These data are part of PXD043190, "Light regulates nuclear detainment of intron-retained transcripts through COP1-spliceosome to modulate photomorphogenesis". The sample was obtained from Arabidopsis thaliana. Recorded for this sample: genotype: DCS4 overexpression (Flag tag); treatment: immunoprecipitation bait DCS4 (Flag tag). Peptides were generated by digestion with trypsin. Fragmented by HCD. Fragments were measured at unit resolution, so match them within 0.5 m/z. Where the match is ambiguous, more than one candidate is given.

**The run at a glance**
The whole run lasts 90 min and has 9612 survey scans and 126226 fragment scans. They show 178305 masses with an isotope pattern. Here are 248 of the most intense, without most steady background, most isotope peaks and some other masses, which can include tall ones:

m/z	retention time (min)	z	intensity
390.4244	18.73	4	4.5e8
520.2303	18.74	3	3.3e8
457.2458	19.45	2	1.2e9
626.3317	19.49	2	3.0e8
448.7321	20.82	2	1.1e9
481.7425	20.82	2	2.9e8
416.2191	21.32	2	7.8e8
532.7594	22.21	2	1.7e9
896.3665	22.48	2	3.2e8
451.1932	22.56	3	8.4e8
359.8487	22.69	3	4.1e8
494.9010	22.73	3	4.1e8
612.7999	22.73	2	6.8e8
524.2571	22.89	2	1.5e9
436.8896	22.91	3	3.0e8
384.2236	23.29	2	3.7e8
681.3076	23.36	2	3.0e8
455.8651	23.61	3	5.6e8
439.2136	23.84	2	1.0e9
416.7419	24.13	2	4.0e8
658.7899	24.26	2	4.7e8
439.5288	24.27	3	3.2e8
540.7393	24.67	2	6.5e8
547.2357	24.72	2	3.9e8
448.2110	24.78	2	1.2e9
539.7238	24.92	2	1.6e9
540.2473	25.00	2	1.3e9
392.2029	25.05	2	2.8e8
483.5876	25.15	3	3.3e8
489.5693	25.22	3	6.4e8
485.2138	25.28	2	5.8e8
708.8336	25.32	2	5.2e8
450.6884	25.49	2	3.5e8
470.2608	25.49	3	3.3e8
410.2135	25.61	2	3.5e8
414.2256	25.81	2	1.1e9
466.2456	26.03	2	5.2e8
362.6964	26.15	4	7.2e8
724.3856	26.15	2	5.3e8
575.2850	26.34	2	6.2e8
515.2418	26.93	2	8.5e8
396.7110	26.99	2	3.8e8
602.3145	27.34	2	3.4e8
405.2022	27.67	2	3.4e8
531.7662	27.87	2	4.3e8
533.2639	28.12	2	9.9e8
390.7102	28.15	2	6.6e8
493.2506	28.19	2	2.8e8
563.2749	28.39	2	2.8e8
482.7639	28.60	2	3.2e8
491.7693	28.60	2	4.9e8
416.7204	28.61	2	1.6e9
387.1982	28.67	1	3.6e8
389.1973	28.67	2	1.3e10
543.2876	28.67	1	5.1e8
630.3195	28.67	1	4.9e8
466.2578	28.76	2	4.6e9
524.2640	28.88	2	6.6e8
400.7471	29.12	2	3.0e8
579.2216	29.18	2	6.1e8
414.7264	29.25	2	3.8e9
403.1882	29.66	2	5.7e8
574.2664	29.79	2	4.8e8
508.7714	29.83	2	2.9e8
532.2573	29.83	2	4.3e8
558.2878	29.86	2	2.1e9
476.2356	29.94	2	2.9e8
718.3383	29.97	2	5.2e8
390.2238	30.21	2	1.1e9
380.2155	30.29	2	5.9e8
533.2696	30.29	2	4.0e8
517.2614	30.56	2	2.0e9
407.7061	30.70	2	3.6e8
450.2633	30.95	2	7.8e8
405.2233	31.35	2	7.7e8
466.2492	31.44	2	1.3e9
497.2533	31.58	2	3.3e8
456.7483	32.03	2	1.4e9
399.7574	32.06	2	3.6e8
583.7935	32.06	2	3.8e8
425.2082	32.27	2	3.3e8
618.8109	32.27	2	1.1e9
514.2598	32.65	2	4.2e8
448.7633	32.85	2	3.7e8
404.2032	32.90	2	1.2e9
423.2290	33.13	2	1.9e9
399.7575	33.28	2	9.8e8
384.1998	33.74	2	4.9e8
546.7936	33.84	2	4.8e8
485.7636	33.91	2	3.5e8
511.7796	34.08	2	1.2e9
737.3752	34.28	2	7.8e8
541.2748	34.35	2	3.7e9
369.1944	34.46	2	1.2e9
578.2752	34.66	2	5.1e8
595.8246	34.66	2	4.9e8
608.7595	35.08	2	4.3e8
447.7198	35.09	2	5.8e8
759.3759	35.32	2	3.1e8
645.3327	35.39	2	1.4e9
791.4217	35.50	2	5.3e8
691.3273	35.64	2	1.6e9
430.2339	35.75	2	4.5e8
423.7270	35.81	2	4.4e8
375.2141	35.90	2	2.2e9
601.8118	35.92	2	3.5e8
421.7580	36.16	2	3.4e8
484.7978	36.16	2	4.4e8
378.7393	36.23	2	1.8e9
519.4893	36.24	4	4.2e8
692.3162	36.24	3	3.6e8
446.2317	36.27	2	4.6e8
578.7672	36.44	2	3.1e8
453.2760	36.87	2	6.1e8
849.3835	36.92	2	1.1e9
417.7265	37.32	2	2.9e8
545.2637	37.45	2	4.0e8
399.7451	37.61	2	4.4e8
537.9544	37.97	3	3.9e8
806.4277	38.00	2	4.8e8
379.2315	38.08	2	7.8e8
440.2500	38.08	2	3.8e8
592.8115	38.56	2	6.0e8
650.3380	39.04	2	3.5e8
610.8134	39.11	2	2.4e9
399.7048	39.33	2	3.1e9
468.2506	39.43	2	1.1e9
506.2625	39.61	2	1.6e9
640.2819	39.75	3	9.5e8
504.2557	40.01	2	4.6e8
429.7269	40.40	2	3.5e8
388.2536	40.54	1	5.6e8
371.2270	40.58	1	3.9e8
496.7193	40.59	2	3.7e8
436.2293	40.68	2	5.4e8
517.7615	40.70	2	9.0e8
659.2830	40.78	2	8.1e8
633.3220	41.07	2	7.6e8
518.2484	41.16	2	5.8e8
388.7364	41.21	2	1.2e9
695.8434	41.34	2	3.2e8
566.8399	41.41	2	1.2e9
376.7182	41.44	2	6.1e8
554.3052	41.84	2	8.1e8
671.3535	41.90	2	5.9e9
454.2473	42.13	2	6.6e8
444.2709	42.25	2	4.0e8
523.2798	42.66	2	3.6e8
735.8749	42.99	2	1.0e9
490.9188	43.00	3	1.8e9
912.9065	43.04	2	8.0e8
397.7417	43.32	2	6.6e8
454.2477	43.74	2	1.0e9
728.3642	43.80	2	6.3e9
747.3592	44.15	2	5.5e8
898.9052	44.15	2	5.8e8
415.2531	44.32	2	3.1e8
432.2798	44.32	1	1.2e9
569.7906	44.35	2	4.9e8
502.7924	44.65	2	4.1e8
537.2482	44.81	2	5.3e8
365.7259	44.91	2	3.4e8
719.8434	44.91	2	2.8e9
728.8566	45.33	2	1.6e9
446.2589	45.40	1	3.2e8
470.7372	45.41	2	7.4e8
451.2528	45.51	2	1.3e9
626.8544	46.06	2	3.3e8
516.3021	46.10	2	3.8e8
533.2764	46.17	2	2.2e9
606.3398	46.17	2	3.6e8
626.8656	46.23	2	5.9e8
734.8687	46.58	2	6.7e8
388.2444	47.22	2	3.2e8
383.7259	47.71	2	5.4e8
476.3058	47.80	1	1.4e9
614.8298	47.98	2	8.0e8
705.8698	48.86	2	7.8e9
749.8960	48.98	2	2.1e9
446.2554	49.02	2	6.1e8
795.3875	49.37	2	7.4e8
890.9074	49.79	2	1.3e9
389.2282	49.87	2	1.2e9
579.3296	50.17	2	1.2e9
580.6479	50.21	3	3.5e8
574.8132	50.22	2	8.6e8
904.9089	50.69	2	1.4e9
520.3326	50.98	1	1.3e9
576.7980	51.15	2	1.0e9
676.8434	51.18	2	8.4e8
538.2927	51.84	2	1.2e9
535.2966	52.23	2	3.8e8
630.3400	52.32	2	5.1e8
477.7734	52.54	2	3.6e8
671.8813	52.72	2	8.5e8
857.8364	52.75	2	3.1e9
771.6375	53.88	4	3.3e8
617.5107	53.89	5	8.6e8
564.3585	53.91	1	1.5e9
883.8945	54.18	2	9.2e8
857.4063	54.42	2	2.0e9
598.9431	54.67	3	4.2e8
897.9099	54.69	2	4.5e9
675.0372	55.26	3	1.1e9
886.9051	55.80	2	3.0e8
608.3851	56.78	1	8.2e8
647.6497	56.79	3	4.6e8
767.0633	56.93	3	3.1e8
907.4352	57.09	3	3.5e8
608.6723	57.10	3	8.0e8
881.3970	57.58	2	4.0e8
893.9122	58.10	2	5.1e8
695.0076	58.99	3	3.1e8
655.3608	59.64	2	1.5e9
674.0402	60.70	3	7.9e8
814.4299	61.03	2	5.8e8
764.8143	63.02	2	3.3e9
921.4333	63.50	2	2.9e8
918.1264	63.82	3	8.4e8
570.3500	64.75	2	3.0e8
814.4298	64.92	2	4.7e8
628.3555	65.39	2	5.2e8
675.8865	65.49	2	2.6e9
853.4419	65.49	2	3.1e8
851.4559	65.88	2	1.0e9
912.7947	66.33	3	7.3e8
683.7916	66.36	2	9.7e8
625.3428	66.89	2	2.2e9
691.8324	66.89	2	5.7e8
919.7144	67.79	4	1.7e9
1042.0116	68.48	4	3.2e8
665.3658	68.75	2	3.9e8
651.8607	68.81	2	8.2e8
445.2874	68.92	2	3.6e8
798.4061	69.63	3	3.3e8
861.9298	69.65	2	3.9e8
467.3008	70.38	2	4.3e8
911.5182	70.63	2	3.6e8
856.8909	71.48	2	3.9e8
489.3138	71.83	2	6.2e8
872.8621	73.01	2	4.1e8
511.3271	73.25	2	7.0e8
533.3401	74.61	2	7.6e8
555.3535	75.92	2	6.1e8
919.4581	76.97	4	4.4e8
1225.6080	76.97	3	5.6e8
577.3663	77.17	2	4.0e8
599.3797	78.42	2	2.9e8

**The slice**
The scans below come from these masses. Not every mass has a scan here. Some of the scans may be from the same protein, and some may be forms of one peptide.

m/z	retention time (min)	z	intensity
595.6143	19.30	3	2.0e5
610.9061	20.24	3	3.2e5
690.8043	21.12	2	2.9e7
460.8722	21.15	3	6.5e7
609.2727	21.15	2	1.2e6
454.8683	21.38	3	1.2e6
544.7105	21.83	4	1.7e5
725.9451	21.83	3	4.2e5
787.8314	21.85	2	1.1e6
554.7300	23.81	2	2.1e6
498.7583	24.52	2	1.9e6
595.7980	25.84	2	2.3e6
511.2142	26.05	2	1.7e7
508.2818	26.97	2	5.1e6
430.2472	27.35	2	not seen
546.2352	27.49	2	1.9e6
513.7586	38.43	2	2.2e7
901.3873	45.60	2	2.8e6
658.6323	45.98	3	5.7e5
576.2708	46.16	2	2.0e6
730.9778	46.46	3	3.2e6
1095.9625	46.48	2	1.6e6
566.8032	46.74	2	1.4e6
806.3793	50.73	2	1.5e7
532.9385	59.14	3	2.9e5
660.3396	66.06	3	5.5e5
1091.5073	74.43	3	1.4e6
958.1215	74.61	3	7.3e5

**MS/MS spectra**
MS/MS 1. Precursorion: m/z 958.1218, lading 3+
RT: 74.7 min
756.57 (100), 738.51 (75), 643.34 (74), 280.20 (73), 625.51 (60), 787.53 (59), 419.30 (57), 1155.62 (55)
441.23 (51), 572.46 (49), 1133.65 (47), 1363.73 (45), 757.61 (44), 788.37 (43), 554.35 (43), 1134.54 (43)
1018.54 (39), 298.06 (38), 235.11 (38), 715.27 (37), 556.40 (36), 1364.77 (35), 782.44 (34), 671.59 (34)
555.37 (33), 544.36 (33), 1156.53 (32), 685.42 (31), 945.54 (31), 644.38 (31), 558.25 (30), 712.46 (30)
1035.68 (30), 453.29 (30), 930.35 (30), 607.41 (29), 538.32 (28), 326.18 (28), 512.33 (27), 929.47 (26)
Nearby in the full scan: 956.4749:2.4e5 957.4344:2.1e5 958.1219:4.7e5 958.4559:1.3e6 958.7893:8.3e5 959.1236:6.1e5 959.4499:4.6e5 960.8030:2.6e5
Fragment ions: 235.11: y_2, 419.30: y_4, 556.40: y_5, 671.59: y_6, 929.47: y_8, 1133.65: y_10, 1363.73: y_12, 787.53: y_14^2+, 572.46: b_7, 643.34: b_8, 756.57: b_9, 538.32: y_5-H2O, 326.18: b_4-NH3, 1035.68: b_12-H2O, 644.38: b_8 M+1, 757.61: b_9 M+1, 1134.54: y_10 M+1, 1364.77: y_12 M+1
Hits: {"AITGGATALPLSFVPIDDGFEEDHPSTD": "90%"}

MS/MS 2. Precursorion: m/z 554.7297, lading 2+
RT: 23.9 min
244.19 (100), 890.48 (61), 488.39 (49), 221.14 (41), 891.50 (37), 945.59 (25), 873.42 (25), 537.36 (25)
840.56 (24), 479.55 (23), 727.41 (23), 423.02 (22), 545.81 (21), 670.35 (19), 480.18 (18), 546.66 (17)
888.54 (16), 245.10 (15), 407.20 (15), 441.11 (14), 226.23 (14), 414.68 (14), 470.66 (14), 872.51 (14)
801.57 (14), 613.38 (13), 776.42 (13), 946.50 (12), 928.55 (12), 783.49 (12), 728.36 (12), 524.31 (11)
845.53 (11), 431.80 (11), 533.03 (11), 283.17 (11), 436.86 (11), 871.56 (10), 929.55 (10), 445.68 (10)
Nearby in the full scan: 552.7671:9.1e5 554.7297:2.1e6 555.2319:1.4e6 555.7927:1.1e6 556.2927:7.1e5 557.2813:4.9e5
Fragment ions: 801.57: y_7, 888.54: y_8, 945.59: y_9, 221.14: b_2, 524.31: b_5, 776.42: b_7, 890.48: b_8, 783.49: y_7-H2O, 871.56: y_8-NH3, 928.55: y_9-NH3, 872.51: b_8-H2O, 873.42: b_8-NH3, 545.81: precursor-H2O^2+, 891.50: b_8 M+1, 946.50: y_9 M+1
Hits: {"YGSTDHDNLS": "99%"}

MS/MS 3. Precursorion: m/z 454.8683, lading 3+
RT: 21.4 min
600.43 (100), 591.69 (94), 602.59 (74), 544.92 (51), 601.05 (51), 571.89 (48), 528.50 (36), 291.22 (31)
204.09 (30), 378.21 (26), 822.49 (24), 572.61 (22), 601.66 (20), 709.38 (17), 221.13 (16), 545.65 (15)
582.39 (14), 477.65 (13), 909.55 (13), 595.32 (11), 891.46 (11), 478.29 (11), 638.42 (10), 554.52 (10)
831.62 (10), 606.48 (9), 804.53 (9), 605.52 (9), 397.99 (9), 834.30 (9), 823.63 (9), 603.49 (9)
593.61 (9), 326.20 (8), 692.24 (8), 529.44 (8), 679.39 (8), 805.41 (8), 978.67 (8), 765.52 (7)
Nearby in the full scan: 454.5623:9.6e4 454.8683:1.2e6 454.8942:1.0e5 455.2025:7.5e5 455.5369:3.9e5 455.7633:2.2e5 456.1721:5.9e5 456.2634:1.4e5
Fragment ions: 204.09: y_2, 291.22: y_3, 378.21: y_4, 605.52: y_6, 477.65: y_9^2+, 528.50: y_10^2+, 571.89: y_11^2+, 600.43: y_12^2+, 221.13: b_2
Hits: {"YGSTDHD[Dehydrated]NLSSGK": "45%", "YGSTD[Dehydrated]HDNLSSGK": "40%"}
The doubt is over which residue is modified.

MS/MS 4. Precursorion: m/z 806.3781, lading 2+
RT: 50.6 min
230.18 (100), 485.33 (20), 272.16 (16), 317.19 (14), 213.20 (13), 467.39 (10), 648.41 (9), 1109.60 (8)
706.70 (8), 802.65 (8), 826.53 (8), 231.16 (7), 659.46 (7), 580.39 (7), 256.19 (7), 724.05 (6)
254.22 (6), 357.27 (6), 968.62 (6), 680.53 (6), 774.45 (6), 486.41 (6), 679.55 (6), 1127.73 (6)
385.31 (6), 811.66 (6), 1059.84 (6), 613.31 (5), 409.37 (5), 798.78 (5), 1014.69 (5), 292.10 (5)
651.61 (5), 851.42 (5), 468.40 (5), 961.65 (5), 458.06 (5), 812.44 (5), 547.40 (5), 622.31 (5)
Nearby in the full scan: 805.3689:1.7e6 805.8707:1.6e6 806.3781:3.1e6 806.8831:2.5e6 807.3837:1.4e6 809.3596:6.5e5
Fragment ions: 230.18: y_2, 317.19: y_3, 485.33: y_5, 648.41: y_6, 272.16: b_3, 385.31: b_4, 486.41: b_5, 1127.73: b_10, 213.20: y_2-NH3, 467.39: y_5-H2O, 254.22: b_3-H2O, 1109.60: b_10-H2O, 357.27: a_4
Hits: {"ITGITGYEEYPASPN": "99%"}

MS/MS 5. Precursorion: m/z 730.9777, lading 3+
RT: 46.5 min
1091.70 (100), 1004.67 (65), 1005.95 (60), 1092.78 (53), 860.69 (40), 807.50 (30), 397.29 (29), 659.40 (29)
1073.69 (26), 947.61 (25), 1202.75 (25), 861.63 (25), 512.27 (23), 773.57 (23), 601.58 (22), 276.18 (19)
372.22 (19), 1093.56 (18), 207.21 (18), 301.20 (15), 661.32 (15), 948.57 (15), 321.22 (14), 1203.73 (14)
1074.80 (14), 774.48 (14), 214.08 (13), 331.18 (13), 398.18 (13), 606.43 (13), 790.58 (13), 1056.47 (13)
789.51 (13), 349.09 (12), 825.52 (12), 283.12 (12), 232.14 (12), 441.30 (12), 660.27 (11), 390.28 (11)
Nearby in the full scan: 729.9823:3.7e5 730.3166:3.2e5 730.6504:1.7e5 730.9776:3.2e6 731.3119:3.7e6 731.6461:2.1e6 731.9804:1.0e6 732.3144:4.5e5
Fragment ions: 397.29: y_3, 512.27: y_4, 659.40: y_5, 773.57: y_6, 860.69: y_7, 947.61: y_8, 1004.67: y_9, 1091.70: y_10, 232.14: b_3, 390.28: b_5, 825.52: b_10, 1073.69: y_10-H2O, 601.58: y_11-H2O^2+, 301.20: b_4-H2O, 372.22: b_5-H2O, 606.43: b_7-H2O, 807.50: b_10-H2O, 660.27: y_5 M+1, 774.48: y_6 M+1, 861.63: y_7 M+1, 948.57: y_8 M+1, 1074.80: y_10-H2O M+1, 1092.78: y_10 M+1
Hits: {"SGSSASFGGSFQSGSSNFDSYK": "99%"}

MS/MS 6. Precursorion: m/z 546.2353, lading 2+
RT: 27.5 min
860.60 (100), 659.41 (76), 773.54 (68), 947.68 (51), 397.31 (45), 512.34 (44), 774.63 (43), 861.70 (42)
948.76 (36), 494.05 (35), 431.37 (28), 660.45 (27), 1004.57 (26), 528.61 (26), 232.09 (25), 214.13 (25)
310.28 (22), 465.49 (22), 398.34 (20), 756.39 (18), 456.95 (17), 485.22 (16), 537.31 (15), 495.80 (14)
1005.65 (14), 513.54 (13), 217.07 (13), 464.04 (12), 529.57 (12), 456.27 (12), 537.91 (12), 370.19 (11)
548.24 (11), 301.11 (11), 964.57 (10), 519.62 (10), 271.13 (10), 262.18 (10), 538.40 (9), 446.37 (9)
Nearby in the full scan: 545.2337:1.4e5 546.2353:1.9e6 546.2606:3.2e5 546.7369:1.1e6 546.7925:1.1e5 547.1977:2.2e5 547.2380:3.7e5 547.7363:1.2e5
Against scan 5, the neutral mass is about 1099.46 Da lighter. The peaks in common include that scan's b_3, y_3, y_4, y_5, y_6, y_7, y_8 and y_9.
Fragment ions: 310.28: y_2, 397.31: y_3, 512.34: y_4, 659.41: y_5, 773.54: y_6, 860.60: y_7, 947.68: y_8, 1004.57: y_9, 232.09: b_3, 756.39: y_6-NH3, 465.49: y_8-H2O^2+, 214.13: b_3-H2O, 537.31: precursor-H2O^2+, 660.45: y_5 M+1, 774.63: y_6 M+1, 861.70: y_7 M+1, 948.76: y_8 M+1, 1005.65: y_9 M+1
Hits: {"SGSSNFDSYK": "99%"}

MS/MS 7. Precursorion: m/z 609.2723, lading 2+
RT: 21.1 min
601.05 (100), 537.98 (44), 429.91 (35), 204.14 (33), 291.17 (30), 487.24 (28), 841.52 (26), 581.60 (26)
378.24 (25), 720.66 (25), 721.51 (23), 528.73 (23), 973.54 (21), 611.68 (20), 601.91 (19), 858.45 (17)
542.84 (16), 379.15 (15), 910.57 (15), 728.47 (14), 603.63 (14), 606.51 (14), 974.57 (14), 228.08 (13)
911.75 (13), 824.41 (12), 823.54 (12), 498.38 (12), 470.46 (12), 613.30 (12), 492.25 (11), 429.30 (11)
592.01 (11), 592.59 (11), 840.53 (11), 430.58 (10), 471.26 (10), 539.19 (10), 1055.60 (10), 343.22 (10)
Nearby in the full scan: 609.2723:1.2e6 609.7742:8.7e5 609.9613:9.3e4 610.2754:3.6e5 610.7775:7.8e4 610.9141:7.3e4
Fragment ions: 204.14: y_2, 291.17: y_3, 378.24: y_4, 429.30: y_8^2+, 498.38: b_5, 613.30: b_6, 228.08: b_3-H2O, 343.22: b_4-H2O, 840.53: b_8 or y_8-NH3
Hits: {"GSTDHDNLSSGK": "99%"}

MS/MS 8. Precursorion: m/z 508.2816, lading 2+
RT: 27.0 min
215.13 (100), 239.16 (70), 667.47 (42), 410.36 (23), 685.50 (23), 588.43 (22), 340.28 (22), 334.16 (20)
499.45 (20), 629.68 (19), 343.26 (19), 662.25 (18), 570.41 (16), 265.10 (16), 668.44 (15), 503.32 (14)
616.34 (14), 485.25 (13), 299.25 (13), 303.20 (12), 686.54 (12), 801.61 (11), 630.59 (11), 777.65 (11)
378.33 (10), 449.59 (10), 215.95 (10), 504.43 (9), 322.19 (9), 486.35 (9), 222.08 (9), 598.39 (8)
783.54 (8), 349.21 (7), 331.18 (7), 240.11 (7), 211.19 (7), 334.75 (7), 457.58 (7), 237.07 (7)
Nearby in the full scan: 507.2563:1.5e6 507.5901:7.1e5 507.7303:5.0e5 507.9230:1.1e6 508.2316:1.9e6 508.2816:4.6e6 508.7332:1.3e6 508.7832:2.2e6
Fragment ions: 215.13: y_2, 343.26: y_3, 777.65: y_7, 239.16: b_2, 340.28: b_3, 503.32: b_4, 616.34: b_5, 801.61: b_7, 322.19: b_3-H2O, 485.25: b_4-H2O, 598.39: b_5-H2O, 783.54: b_7-H2O, 211.19: a_2, 499.45: precursor-H2O^2+
Hits: {"THTYIGKPV": "99%"}

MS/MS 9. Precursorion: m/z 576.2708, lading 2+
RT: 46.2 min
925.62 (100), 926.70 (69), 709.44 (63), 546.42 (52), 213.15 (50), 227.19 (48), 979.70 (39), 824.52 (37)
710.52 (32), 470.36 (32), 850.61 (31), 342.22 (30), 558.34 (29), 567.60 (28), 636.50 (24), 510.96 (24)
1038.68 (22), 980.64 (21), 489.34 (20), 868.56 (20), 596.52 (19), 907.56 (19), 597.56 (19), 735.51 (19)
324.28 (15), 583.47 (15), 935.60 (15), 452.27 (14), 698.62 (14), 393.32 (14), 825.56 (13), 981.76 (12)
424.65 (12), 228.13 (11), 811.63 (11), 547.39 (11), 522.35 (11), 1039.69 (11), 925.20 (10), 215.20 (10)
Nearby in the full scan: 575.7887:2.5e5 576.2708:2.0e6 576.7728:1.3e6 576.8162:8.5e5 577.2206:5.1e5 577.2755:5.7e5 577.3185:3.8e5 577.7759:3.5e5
Fragment ions: 213.15: y_2, 342.22: y_3, 489.34: y_4, 546.42: y_5, 709.44: y_6, 824.52: y_7, 925.62: y_8, 1038.68: y_9, 227.19: b_2, 324.28: y_3-H2O, 907.56: y_8-H2O, 567.60: precursor-H2O^2+, 547.39: y_5 M+1, 710.52: y_6 M+1, 825.56: y_7 M+1, 926.70: y_8 M+1, 1039.69: y_9 M+1
Hits: {"ILTDYGFEGH": "99%"}

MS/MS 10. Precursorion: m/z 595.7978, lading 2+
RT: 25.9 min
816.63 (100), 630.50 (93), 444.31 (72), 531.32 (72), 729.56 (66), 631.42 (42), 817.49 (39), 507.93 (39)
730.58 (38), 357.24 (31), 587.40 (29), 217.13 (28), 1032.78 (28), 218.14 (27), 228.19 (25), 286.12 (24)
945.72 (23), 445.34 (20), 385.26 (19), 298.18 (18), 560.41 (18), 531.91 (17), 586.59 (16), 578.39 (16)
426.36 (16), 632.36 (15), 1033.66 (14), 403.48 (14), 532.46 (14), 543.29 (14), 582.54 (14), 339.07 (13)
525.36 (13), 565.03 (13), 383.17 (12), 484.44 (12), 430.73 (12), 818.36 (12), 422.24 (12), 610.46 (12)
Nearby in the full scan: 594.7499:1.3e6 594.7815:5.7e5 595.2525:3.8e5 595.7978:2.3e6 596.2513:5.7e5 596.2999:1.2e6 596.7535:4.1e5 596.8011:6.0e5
Fragment ions: 444.31: y_4, 531.32: y_5, 630.50: y_6, 729.56: y_7, 816.63: y_8, 945.72: y_9, 1032.78: y_10, 560.41: y_11^2+, 426.36: y_4-H2O, 228.19: b_3-H2O, 357.24: b_4-H2O, 543.29: b_6-H2O, 445.34: y_4 M+1, 631.42: y_6 M+1, 730.58: y_7 M+1, 817.49: y_8 M+1, 1033.66: y_10 M+1
Hits: {"ASSESVVSPEAK": "99%"}

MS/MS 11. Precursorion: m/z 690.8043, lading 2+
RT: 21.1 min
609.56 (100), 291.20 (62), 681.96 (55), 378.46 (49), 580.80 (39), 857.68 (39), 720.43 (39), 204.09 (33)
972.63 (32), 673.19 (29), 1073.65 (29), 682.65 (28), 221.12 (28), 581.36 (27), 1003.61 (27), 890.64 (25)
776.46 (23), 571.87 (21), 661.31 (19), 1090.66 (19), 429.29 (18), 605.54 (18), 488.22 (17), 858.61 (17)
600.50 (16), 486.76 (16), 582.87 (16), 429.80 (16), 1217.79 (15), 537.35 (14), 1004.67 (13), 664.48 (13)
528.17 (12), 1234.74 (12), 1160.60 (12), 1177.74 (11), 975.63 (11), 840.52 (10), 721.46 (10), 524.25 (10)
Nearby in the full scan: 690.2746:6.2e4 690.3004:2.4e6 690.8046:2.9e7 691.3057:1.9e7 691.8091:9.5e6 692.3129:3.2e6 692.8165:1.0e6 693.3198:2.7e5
Against scan 7, this peptide measures about 163.06 Da heavier. The two peak together, so the shorter may have broken off the longer in the ion source. The peaks in common include that scan's y_2, y_3, y_4 and y_8^2+. Shifted by that mass: scan 7's b_5 to 661.31 (b_6 here), b_6 to 776.46 (b_7 here).
Fragment ions: 204.09: y_2, 291.20: y_3, 378.46: y_4, 605.54: y_6, 720.43: y_7, 857.68: y_8, 429.29: y_8^2+, 972.63: y_9, 1073.65: y_10, 580.80: y_11^2+, 1217.79: y_12, 609.56: y_12^2+, 221.12: b_2, 524.25: b_5, 661.31: b_6, 776.46: b_7, 890.64: b_8, 1003.61: b_9, 1090.66: b_10, 1177.74: b_11, 1234.74: b_12, 840.52: y_8-NH3, 975.63: a_9, 1160.60: y_11 or b_11-NH3, 681.96: precursor-H2O^2+, 721.46: y_7 M+1, 858.61: y_8 M+1, 1004.67: b_9 M+1
Hits: {"YGSTDHDNLSSGK": "99%"}

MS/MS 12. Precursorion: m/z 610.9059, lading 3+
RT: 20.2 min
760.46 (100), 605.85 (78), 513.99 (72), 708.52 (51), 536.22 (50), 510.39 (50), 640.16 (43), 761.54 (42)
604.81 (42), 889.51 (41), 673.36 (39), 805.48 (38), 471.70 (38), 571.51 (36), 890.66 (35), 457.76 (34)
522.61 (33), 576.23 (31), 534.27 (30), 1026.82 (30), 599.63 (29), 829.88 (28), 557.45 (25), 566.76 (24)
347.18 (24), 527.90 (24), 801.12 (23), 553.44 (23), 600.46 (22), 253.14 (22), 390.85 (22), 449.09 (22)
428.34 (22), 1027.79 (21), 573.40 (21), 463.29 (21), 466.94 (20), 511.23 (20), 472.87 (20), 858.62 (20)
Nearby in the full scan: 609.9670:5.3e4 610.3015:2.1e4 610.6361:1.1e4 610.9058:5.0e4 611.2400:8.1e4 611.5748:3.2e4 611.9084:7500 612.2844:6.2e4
Fragment ions: 347.18: y_3, 510.39: y_4, 673.36: y_5, 760.46: y_6, 889.51: y_7, 513.99: y_8^2+, 571.51: y_9^2+, 640.16: y_10^2+, 708.52: y_11^2+, 801.12: y_13^2+, 858.62: y_14^2+, 553.44: b_5, 805.48: b_7, 471.70: b_8^2+, 536.22: b_9^2+ or b_5-NH3, 511.23: y_4 M+1, 761.54: y_6 M+1
Hits: {"DDNAHHDHESYYGDR": "99%"}

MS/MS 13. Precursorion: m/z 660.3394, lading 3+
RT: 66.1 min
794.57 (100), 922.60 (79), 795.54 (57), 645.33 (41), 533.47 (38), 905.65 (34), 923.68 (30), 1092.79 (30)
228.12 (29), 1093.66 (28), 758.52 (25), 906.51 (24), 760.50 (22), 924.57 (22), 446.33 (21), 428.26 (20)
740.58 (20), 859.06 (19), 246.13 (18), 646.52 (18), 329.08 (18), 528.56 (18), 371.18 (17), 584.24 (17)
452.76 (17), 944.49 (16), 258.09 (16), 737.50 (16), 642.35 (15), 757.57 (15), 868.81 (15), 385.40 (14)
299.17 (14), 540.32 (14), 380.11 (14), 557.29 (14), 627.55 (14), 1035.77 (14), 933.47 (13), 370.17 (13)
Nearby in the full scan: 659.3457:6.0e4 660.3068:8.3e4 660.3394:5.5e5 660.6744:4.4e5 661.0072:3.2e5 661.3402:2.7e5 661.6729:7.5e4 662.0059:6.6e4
Fragment ions: 446.33: y_4, 533.47: y_5, 737.50: y_7, 794.57: y_8, 922.60: y_9, 1035.77: y_10, 1092.79: y_11, 645.33: b_8, 758.52: b_9, 944.49: b_11, 905.65: y_9-NH3, 299.17: b_4-H2O, 370.17: b_5-H2O, 740.58: b_9-H2O, 228.12: b_3-H2O or y_2-H2O, 246.13: b_3 or y_2, 646.52: b_8 M+1, 795.54: y_8 M+1, 906.51: y_9-NH3 M+1, 923.68: y_9 M+1
Hits: {"SSAAADAALEGIQGGFSSLVK": "99%"}

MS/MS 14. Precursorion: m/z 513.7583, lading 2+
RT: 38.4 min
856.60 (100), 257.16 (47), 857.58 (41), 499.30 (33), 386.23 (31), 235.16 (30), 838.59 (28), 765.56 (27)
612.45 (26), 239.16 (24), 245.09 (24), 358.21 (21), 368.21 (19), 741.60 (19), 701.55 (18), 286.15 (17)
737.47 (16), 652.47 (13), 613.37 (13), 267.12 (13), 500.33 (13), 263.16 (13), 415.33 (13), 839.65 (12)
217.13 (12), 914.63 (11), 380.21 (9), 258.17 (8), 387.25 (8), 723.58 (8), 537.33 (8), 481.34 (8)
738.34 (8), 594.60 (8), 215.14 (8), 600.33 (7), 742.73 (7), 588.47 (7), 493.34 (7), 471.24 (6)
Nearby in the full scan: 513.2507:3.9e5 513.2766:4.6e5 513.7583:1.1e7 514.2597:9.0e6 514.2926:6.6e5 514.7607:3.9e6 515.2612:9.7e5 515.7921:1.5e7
Fragment ions: 257.16: y_2, 386.23: y_3, 499.30: y_4, 612.45: y_5, 741.60: y_6, 856.60: y_7, 286.15: b_3, 415.33: b_4, 239.16: y_2-H2O, 368.21: y_3-H2O, 481.34: y_4-H2O, 594.60: y_5-H2O, 387.25: y_3 M+1, 500.33: y_4 M+1, 613.37: y_5 M+1, 742.73: y_6 M+1, 857.58: y_7 M+1
Hits: {"AVDEIIEHT": "99%"}

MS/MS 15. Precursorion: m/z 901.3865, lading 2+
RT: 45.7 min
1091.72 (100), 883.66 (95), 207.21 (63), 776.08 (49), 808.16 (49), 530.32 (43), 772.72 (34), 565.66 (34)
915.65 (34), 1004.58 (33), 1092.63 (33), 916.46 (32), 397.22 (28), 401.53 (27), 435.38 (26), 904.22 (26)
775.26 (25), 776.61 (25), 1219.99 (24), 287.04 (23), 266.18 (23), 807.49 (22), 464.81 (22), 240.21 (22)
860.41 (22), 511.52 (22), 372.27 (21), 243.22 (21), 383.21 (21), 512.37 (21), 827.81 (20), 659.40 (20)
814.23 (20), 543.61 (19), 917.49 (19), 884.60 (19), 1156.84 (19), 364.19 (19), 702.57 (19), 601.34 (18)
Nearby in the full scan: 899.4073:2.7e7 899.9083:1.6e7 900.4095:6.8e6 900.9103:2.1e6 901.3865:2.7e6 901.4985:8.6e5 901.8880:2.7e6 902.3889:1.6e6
Against scan 5, this peptide measures about 389.15 Da lighter. The peaks in common include that scan's y_3, y_5, y_7, y_9 and y_10.
Fragment ions: 397.22: y_3, 659.40: y_5, 860.41: y_7, 1004.58: y_9, 1091.72: y_10, 207.21: a_2, 1092.63: y_10 M+1
Hits: {"SFGGSFQSGSSNFDSYK": "90%"}

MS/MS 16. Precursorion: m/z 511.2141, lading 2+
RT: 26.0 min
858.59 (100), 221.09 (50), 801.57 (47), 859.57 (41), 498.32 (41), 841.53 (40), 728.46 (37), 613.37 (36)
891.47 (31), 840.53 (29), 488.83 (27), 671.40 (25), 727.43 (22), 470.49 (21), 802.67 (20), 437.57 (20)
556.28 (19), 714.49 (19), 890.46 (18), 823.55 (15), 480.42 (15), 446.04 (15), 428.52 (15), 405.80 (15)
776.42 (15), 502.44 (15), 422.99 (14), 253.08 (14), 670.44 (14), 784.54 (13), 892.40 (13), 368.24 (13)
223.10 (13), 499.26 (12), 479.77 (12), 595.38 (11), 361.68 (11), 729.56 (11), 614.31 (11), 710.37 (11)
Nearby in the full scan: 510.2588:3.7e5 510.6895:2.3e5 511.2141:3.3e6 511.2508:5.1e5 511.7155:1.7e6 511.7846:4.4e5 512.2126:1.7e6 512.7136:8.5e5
Compared with scan 2, this peptide measures about 87.03 Da lighter. Recurring here: scan 2's b_2, b_7 and b_8. Shifted by that mass: scan 2's y_7 to 714.49 (y_6 here), y_8 to 801.57 (y_7 here), y_9 to 858.59 (y_8 here).
Fragment ions: 498.32: y_4, 613.37: y_5, 714.49: y_6, 801.57: y_7, 858.59: y_8, 221.09: b_2, 776.42: b_7, 890.46: b_8, 595.38: y_5-H2O, 502.44: precursor-H2O^2+, 499.26: y_4 M+1, 614.31: y_5 M+1, 802.67: y_7 M+1, 859.57: y_8 M+1
Hits: {"YGSTDHDNL": "99%"}

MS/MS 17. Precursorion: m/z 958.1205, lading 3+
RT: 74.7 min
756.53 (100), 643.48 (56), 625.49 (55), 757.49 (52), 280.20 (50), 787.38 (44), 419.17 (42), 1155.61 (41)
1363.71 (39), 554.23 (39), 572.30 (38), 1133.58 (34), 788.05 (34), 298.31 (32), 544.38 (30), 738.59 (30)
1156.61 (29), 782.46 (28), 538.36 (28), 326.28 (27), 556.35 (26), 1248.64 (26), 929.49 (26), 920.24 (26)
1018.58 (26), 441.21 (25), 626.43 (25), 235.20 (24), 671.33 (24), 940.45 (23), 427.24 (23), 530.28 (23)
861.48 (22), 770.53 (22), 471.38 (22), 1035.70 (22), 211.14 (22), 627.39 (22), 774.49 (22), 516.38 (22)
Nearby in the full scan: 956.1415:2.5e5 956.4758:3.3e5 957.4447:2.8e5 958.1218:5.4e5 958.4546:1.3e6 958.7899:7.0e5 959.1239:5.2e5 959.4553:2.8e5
The same precursor as scan 1 and at about the same time. The peaks in common include scan 1's y_2, y_4, y_5, y_6, y_8, y_10, y_12 and y_14^2+.
Fragment ions: 235.20: y_2, 419.17: y_4, 556.35: y_5, 671.33: y_6, 929.49: y_8, 1133.58: y_10, 1248.64: y_11, 1363.71: y_12, 787.38: y_14^2+, 471.38: b_6, 572.30: b_7, 643.48: b_8, 756.53: b_9, 538.36: y_5-H2O, 782.46: y_7-H2O, 326.28: b_4-NH3, 625.49: b_8-H2O, 738.59: b_9-H2O, 1035.70: b_12-H2O, 544.38: a_7, 626.43: b_8-H2O M+1, 757.49: b_9 M+1
Hits: {"AITGGATALPLSFVPIDDGFEEDHPSTD": "99%"}

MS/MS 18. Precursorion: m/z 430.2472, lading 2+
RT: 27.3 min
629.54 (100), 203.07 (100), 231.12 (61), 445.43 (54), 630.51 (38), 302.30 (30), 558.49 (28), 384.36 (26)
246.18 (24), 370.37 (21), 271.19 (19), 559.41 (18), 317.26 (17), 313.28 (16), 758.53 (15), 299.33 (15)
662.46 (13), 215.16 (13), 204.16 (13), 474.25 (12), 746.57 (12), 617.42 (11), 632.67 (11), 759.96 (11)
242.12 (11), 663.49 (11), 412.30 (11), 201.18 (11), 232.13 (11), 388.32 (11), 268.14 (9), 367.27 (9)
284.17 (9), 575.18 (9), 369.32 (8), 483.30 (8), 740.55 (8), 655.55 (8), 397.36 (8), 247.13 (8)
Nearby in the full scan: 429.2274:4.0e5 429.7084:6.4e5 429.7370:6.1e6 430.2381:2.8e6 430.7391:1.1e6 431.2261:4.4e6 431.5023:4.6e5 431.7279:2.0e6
Fragment ions: 246.18: y_2, 317.26: y_3, 388.32: y_4, 445.43: y_5, 558.49: y_6, 629.54: y_7, 758.53: y_8, 231.12: b_2, 302.30: b_3, 299.33: y_3-H2O, 740.55: y_8-H2O, 284.17: b_3-H2O, 397.36: b_4-H2O, 203.07: a_2, 630.51: y_7 M+1
Hits: {"TEAIGAAVK": "99%"}

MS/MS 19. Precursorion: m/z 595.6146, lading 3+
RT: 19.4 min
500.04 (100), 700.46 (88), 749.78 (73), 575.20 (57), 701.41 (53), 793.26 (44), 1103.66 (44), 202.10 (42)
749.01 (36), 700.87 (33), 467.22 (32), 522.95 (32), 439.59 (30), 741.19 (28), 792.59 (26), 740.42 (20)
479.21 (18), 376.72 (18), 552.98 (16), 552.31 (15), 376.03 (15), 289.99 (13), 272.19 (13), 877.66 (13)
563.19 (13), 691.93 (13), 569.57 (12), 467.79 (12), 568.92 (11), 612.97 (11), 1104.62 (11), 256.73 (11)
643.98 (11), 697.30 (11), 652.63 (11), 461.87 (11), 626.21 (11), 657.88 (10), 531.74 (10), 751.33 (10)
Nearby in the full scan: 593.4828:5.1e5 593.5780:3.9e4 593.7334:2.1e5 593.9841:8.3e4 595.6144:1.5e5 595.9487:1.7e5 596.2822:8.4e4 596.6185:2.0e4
Fragment ions: 569.57: y_5, 626.21: y_6, 740.42: y_7, 877.66: y_8, 439.59: y_8^2+, 1103.66: y_10, 700.46: y_13^2+, 749.01: y_14^2+, 500.04: y_14^3+, 792.59: y_15^2+, 202.10: b_2, 652.63: b_13^2+, 272.19: b_3-NH3, 552.31: y_10^2+ or y_5-NH3, 1104.62: y_10 M+1
Hits: {"SNSPPAKPEHNGSYGSR": "99%"}

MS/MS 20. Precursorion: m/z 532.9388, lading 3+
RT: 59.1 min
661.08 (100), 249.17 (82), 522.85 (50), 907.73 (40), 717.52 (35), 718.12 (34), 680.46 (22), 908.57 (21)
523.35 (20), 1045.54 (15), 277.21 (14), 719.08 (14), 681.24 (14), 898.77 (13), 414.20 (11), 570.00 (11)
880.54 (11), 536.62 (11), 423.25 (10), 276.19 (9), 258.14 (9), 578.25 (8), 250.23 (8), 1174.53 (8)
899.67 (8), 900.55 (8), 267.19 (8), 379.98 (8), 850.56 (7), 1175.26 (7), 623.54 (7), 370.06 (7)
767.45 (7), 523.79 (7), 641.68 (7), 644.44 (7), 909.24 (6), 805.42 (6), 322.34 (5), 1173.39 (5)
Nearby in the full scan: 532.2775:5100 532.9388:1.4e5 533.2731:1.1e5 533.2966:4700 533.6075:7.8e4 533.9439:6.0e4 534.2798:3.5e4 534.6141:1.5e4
Fragment ions: 276.19: y_2, 423.25: y_3, 623.54: y_5, 680.46: y_6, 850.56: y_8, 907.73: y_9, 522.85: y_10^2+, 661.08: y_12^2+, 717.52: y_13^2+, 277.21: b_2, 1174.53: b_11, 258.14: y_2-H2O, 249.17: a_2, 908.57: y_9 M+1
Hits: {"YLFEHGGIGSLFEK": "99%"}

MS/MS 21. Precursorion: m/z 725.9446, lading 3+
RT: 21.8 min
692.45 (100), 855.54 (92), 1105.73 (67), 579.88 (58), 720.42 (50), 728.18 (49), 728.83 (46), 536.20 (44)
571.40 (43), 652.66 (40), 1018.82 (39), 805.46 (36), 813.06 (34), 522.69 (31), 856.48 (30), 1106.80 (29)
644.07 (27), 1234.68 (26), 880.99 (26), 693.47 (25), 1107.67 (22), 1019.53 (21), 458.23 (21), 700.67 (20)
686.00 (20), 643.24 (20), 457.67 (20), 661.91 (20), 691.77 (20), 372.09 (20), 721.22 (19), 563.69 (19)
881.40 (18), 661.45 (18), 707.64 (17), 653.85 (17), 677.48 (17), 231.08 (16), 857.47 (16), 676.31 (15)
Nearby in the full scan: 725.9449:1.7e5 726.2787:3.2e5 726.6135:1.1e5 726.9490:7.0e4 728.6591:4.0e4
Compared with scan 12, this peptide measures about 345.12 Da heavier. Recurring here: scan 12's b_7. Moved by the same mass, divided by the ion's charge: that scan's y_3 to 692.45 (y_6 here), y_4 to 855.54 (y_7 here), y_6 to 1105.73 (y_9 here), y_7 to 1234.68 (y_10 here), y_11^2+ to 880.99 (y_14^2+ here).
Fragment ions: 692.45: y_6, 855.54: y_7, 1105.73: y_9, 1234.68: y_10, 458.23: y_11^3+, 880.99: y_14^2+, 805.46: b_7, 579.88: b_10^2+, 661.45: b_11^2+, 720.42: precursor-H2O^3+, 693.47: y_6 M+1, 856.48: y_7 M+1, 1106.80: y_9 M+1
Hits: {"DDNAHHDHESYYGDRDTE": "90%"}

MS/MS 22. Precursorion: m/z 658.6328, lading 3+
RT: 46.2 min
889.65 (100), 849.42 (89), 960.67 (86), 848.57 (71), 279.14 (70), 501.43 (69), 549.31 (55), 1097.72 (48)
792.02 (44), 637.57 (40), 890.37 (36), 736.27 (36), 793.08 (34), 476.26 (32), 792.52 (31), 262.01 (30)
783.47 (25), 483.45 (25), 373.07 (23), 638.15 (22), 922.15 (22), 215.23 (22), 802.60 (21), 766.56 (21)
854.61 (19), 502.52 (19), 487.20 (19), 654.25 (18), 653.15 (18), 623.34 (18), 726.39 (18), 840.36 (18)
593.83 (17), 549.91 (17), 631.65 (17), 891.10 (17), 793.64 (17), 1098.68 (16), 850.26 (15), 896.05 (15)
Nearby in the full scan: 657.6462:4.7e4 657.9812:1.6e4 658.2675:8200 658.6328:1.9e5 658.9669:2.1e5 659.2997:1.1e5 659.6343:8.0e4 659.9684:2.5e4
Fragment ions: 501.43: y_4, 802.60: y_6, 889.65: y_7, 960.67: y_8, 1097.72: y_9, 549.31: y_9^2+, 792.02: y_13^2+, 848.57: y_14^2+, 922.15: y_15^2+, 279.14: b_2, 483.45: y_4-H2O, 502.52: y_4 M+1, 1098.68: y_9 M+1
Hits: {"MM[Oxidation]INEELHASWDQPTR": "90%", "M[Oxidation]MINEELHASWDQPTR": "10%"}
The doubt is over which residue is modified.

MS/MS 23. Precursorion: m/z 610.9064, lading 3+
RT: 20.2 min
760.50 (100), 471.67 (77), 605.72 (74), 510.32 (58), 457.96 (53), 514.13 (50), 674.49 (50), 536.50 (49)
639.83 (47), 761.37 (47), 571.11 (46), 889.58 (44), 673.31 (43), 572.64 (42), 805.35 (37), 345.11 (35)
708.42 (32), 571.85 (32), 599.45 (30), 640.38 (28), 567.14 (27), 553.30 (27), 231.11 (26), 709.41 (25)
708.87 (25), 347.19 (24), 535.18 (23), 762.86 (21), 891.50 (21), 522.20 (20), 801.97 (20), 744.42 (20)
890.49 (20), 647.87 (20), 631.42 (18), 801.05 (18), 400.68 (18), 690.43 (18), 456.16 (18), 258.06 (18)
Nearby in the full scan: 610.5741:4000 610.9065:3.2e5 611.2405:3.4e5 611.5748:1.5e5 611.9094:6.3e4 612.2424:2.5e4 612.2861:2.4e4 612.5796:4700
The same precursor as scan 12 and at about the same time. Shared peaks include scan 12's y_4, y_5, y_6, y_7, y_8^2+, y_10^2+, y_11^2+ and y_13^2+.
Fragment ions: 347.19: y_3, 510.32: y_4, 673.31: y_5, 760.50: y_6, 889.58: y_7, 514.13: y_8^2+, 639.83: y_10^2+, 708.42: y_11^2+, 801.05: y_13^2+, 572.64: y_14^3+, 231.11: b_2, 345.11: b_3, 553.30: b_5, 690.43: b_6, 805.35: b_7, 471.67: b_8^2+, 536.50: b_9^2+, 535.18: b_5-H2O, 571.11: y_9^2+ or b_10-H2O^2+, 761.37: y_6 M+1, 890.49: y_7 M+1
Hits: {"DDNAHHDHESYYGDR": "99%"}

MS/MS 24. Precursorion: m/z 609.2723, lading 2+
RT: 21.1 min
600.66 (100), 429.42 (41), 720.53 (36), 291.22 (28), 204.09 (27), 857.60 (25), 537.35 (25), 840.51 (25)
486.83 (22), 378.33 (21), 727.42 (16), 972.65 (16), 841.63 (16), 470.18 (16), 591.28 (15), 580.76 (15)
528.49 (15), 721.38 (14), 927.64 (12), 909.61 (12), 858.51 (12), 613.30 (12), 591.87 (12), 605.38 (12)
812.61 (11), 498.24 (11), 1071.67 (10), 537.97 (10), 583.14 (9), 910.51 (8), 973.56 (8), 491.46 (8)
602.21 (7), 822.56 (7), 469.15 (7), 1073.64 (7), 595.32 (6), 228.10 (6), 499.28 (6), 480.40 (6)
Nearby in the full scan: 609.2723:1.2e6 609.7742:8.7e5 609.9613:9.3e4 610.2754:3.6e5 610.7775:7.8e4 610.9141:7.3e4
Same precursor as scan 7 and at about the same time. Recurring here: that scan's b_5, b_6, y_2, y_3, y_4 and y_8^2+.
Fragment ions: 204.09: y_2, 291.22: y_3, 378.33: y_4, 491.46: y_5, 605.38: y_6, 720.53: y_7, 857.60: y_8, 429.42: y_8^2+, 972.65: y_9, 486.83: y_9^2+, 1073.64: y_10, 537.35: y_10^2+, 498.24: b_5, 613.30: b_6, 727.42: b_7, 840.51: b_8, 927.64: b_9, 1071.67: b_11, 228.10: b_3-H2O, 480.40: b_5-H2O, 595.32: b_6-H2O, 822.56: b_8-H2O, 909.61: b_9-H2O, 600.66: precursor-H2O^2+, 721.38: y_7 M+1, 841.63: b_8 M+1, 858.51: y_8 M+1, 973.56: y_9 M+1
Hits: {"GSTDHDNLSSGK": "99%"}

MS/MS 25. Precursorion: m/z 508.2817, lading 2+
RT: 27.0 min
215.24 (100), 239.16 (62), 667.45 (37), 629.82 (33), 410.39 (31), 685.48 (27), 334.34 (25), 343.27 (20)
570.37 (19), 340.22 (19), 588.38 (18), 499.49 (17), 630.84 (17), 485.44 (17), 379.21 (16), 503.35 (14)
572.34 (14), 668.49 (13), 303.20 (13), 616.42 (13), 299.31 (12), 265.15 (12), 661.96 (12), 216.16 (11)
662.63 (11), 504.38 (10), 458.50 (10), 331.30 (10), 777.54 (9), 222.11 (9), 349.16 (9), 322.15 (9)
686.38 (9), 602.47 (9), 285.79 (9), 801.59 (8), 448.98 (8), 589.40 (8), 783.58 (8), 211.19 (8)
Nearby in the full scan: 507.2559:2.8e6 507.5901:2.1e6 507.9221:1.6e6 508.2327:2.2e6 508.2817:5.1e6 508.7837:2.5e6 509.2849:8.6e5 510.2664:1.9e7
Same precursor as scan 8 and at about the same time. Shared peaks include that scan's b_2, b_3, b_4, b_5, b_7, y_2, y_3 and y_7.
Fragment ions: 215.24: y_2, 343.27: y_3, 777.54: y_7, 239.16: b_2, 340.22: b_3, 503.35: b_4, 616.42: b_5, 801.59: b_7, 322.15: b_3-H2O, 783.58: b_7-H2O, 211.19: a_2, 588.38: a_5, 499.49: precursor-H2O^2+
Hits: {"THTYIGKPV": "99%"}

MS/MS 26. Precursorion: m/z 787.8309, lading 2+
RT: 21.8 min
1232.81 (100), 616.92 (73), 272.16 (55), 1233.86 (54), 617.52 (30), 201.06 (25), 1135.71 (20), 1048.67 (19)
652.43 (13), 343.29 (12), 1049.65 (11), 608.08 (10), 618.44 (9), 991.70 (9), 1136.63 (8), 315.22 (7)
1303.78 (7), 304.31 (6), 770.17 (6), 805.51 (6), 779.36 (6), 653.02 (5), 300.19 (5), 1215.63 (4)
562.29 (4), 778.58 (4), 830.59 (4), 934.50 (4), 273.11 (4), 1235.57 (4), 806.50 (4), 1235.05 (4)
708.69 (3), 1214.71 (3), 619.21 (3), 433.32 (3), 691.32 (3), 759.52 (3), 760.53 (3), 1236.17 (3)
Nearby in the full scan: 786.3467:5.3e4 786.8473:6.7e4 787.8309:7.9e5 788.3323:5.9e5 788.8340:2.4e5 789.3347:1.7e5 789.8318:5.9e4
Fragment ions: 304.31: y_2, 433.32: y_3, 562.29: y_4, 691.32: y_5, 805.51: y_6, 934.50: y_7, 991.70: y_8, 1048.67: y_9, 1135.71: y_10, 1232.81: y_11, 616.92: y_11^2+, 1303.78: y_12, 652.43: y_12^2+, 201.06: b_2, 272.16: b_3, 343.29: b_4, 1214.71: y_11-H2O, 1215.63: y_11-NH3, 608.08: y_11-H2O^2+, 315.22: a_4, 806.50: y_6 M+1, 1049.65: y_9 M+1, 1136.63: y_10 M+1, 1233.86: y_11 M+1
Hits: {"AEAAPSGGENEEEER": "99%"}

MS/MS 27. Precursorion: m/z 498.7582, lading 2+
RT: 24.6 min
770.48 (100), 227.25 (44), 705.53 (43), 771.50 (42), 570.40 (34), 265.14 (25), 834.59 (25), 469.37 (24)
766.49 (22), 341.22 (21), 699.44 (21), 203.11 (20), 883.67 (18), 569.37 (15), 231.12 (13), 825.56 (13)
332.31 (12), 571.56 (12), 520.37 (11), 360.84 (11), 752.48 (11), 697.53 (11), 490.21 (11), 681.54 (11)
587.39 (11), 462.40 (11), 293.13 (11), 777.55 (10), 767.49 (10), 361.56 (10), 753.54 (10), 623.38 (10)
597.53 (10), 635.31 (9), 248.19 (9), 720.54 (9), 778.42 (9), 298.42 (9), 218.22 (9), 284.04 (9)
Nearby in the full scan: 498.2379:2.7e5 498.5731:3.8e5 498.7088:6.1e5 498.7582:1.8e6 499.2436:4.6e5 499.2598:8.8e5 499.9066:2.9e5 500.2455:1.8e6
Fragment ions: 341.22: y_3, 469.37: y_5, 570.40: y_6, 699.44: y_7, 770.48: y_8, 883.67: y_9, 227.25: b_2, 298.42: b_3, 752.48: y_8-H2O, 571.56: y_6 M+1, 771.50: y_8 M+1
Hits: {"IIAETGAGQH": "99%"}

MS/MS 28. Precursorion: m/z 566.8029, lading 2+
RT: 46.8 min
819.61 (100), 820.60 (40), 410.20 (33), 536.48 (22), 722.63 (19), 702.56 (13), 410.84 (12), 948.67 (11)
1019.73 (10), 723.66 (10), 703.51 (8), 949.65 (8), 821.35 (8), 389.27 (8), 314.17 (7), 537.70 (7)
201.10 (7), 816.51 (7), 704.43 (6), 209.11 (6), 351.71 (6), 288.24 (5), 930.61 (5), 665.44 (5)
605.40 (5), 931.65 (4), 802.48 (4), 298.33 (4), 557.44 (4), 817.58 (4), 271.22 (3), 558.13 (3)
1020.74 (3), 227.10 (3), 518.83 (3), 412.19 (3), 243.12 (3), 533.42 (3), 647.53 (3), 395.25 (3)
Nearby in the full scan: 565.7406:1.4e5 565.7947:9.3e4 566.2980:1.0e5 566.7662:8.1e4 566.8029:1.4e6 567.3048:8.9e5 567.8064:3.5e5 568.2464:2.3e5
Fragment ions: 288.24: y_2, 389.27: y_3, 536.48: y_4, 665.44: y_5, 722.63: y_6, 819.61: y_7, 410.20: y_7^2+, 948.67: y_8, 1019.73: y_9, 314.17: b_3, 271.22: y_2-NH3, 647.53: y_5-H2O, 802.48: y_7-NH3, 558.13: precursor-H2O^2+, 723.66: y_6 M+1, 820.60: y_7 M+1, 949.65: y_8 M+1, 1020.74: y_9 M+1
Hits: {"LAEPGEFTLR": "99%"}

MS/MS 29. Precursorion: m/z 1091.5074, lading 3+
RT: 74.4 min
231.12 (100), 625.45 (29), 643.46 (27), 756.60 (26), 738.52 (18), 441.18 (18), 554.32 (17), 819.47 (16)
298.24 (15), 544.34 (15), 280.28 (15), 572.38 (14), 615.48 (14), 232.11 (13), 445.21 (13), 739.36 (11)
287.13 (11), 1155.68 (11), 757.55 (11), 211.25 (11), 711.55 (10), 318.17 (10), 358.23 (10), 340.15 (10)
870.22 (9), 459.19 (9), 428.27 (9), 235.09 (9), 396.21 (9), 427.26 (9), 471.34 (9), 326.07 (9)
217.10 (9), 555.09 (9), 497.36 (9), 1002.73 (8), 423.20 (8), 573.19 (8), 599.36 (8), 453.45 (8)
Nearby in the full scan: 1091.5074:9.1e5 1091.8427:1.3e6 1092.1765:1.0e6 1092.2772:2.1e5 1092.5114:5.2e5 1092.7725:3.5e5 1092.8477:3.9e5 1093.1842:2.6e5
Compared with scan 1, the neutral mass is about 400.16 Da heavier. Shared peaks include scan 1's b_7, b_8 and b_9. Shifted by that mass: that scan's y_4 to 819.47 (y_8 here).
Fragment ions: 231.12: y_2, 318.17: y_3, 819.47: y_8, 471.34: b_6, 572.38: b_7, 643.46: b_8, 756.60: b_9, 453.45: b_6-H2O, 554.32: b_7-H2O, 625.45: b_8-H2O, 738.52: b_9-H2O, 615.48: a_8, 757.55: b_9 M+1
Hits: {"AITGGATALPLSFVPIDDGFEEDHPSTDTSPD": "90%"}

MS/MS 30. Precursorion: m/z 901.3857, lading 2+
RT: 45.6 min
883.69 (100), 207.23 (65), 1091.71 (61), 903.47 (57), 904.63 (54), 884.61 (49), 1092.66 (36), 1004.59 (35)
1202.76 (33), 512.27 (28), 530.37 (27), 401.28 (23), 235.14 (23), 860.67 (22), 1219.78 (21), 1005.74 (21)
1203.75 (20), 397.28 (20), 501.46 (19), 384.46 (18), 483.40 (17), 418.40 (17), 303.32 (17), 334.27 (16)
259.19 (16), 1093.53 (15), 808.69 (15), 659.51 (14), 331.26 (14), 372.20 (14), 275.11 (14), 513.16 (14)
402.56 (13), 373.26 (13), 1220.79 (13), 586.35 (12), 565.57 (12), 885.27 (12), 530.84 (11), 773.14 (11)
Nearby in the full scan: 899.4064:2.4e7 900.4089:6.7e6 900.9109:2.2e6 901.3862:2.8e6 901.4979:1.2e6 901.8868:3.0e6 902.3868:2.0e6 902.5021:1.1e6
Same precursor as scan 15 and at about the same time. Shared peaks include that scan's y_3, y_5, y_7, y_9 and y_10.
Fragment ions: 397.28: y_3, 512.27: y_4, 659.51: y_5, 860.67: y_7, 1004.59: y_9, 1091.71: y_10, 1219.78: y_11, 235.14: b_2, 331.26: b_4-H2O, 418.40: b_5-H2O, 565.57: b_6-H2O, 207.23: a_2, 1005.74: y_9 M+1, 1092.66: y_10 M+1, 1220.79: y_11 M+1
Hits: {"SFGGSFQSGSSNFDSYK": "99%"}

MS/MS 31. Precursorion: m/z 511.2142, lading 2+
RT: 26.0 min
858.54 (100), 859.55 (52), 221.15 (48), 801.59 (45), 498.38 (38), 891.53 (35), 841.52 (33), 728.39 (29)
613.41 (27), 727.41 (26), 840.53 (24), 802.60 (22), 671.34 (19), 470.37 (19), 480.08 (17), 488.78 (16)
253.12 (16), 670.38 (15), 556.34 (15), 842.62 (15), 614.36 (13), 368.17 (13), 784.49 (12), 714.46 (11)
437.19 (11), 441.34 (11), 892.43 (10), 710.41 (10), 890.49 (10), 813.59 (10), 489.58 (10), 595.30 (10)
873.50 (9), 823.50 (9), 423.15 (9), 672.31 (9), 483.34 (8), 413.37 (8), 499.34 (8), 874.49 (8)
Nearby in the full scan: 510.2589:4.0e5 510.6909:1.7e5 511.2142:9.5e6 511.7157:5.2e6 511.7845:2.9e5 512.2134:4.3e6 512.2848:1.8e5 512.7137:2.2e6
Same precursor as scan 16 and at about the same time. The peaks in common include scan 16's b_2, b_8, y_4, y_5, y_6, y_7 and y_8.
Fragment ions: 498.38: y_4, 613.41: y_5, 714.46: y_6, 801.59: y_7, 858.54: y_8, 221.15: b_2, 890.49: b_8, 784.49: y_7-NH3, 873.50: b_8-NH3, 499.34: y_4 M+1, 614.36: y_5 M+1, 802.60: y_7 M+1, 859.55: y_8 M+1
Hits: {"YGSTDHDNL": "99%"}

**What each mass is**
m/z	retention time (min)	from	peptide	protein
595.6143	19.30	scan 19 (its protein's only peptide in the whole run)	SNSPPAKPEHNGSYGSR	HSP70-16 (rests on one peptide)
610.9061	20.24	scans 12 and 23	DDNAHHDHESYYGDR	Tryptophan synthase (A0A178UWY6)
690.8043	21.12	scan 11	YGSTDHDNLSSGK	EPSIN1
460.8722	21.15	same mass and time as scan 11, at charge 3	YGSTDHDNLSSGK	EPSIN1
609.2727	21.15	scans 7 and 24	GSTDHDNLSSGK	EPSIN1
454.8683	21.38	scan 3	YGSTDHD[Dehydrated]NLSSGK (site uncertain)	EPSIN1
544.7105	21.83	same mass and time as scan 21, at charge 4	DDNAHHDHESYYGDRDTE	Tryptophan synthase (A0A178UWY6)
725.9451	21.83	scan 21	DDNAHHDHESYYGDRDTE	Tryptophan synthase (A0A178UWY6)
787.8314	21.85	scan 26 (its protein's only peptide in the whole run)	AEAAPSGGENEEEER	LOG2 (rests on one peptide)
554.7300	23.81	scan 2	YGSTDHDNLS	EPSIN1
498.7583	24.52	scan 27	IIAETGAGQH	Tryptophan synthase (A0A178UWY6) (or a close relative)
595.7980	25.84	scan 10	ASSESVVSPEAK	EPSIN1
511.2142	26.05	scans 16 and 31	YGSTDHDNL	EPSIN1
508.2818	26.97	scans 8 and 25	THTYIGKPV	RPL21
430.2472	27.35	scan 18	TEAIGAAVK	Eukaryotic translation initiation factor 3 subunit C (A0A5S9XLD4)
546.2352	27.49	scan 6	SGSSNFDSYK	EPSIN1
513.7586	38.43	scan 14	AVDEIIEHT	EPSIN1
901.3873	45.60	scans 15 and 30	SFGGSFQSGSSNFDSYK	EPSIN1
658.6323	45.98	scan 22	MM[Oxidation]INEELHASWDQPTR (site uncertain)	Eukaryotic translation initiation factor 3 subunit C (A0A5S9XLD4)
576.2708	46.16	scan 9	ILTDYGFEGH	NAD9
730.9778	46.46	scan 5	SGSSASFGGSFQSGSSNFDSYK	EPSIN1
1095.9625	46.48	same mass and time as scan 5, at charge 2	SGSSASFGGSFQSGSSNFDSYK	EPSIN1
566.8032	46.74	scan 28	LAEPGEFTLR	hypothetical protein (A0A7G2E5H3)
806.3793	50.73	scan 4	ITGITGYEEYPASPN	RPL21
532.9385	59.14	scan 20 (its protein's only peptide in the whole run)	YLFEHGGIGSLFEK	COL10 (rests on one peptide)
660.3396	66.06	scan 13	SSAAADAALEGIQGGFSSLVK	hypothetical protein (A0A7G2E5H3)
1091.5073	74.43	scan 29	AITGGATALPLSFVPIDDGFEEDHPSTDTSPD	UGT74D1
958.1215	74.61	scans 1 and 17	AITGGATALPLSFVPIDDGFEEDHPSTD	UGT74D1

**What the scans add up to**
- Scans 1, 17 and 29: 2 peptides of UDP-glycosyltransferase 74D1 (UGT74D1, Q9SKC5). These scans cover residues 53-84 of its 456 residues.
- Scans 2, 3, 5, 6, 7, 10, 11, 14, 15, 16, 24, 30 and 31: 9 peptides of Clathrin interactor EPSIN 1 (EPSIN1, Q8VY07). These scans cover residues 100-108, 174-195, 232-244 and 368-379 of its 560 residues.
- Scans 4, 8 and 25: 2 peptides of Large ribosomal subunit protein bL21c (RPL21, P51412). These scans cover residues 145-153 and 198-212 of its 220 residues.
- Scans 12, 21, 23 and 27: 3 peptides of Tryptophan synthase (AXX17_At4g31220, A0A178UWY6). These scans cover residues 189-198 and 451-468 of its 472 residues. 1 of the peptides could also come from a close relative.
- Scans 13 and 28: 2 peptides of hypothetical protein (AT9943_LOCUS5793, A0A7G2E5H3). These scans cover residues 875-884 and 907-927 of its 1228 residues.
- Scans 18 and 22: 2 peptides of Eukaryotic translation initiation factor 3 subunit C (C24_LOCUS15876, A0A5S9XLD4). These scans cover residues 127-135 and 1185-1200 of its 1333 residues.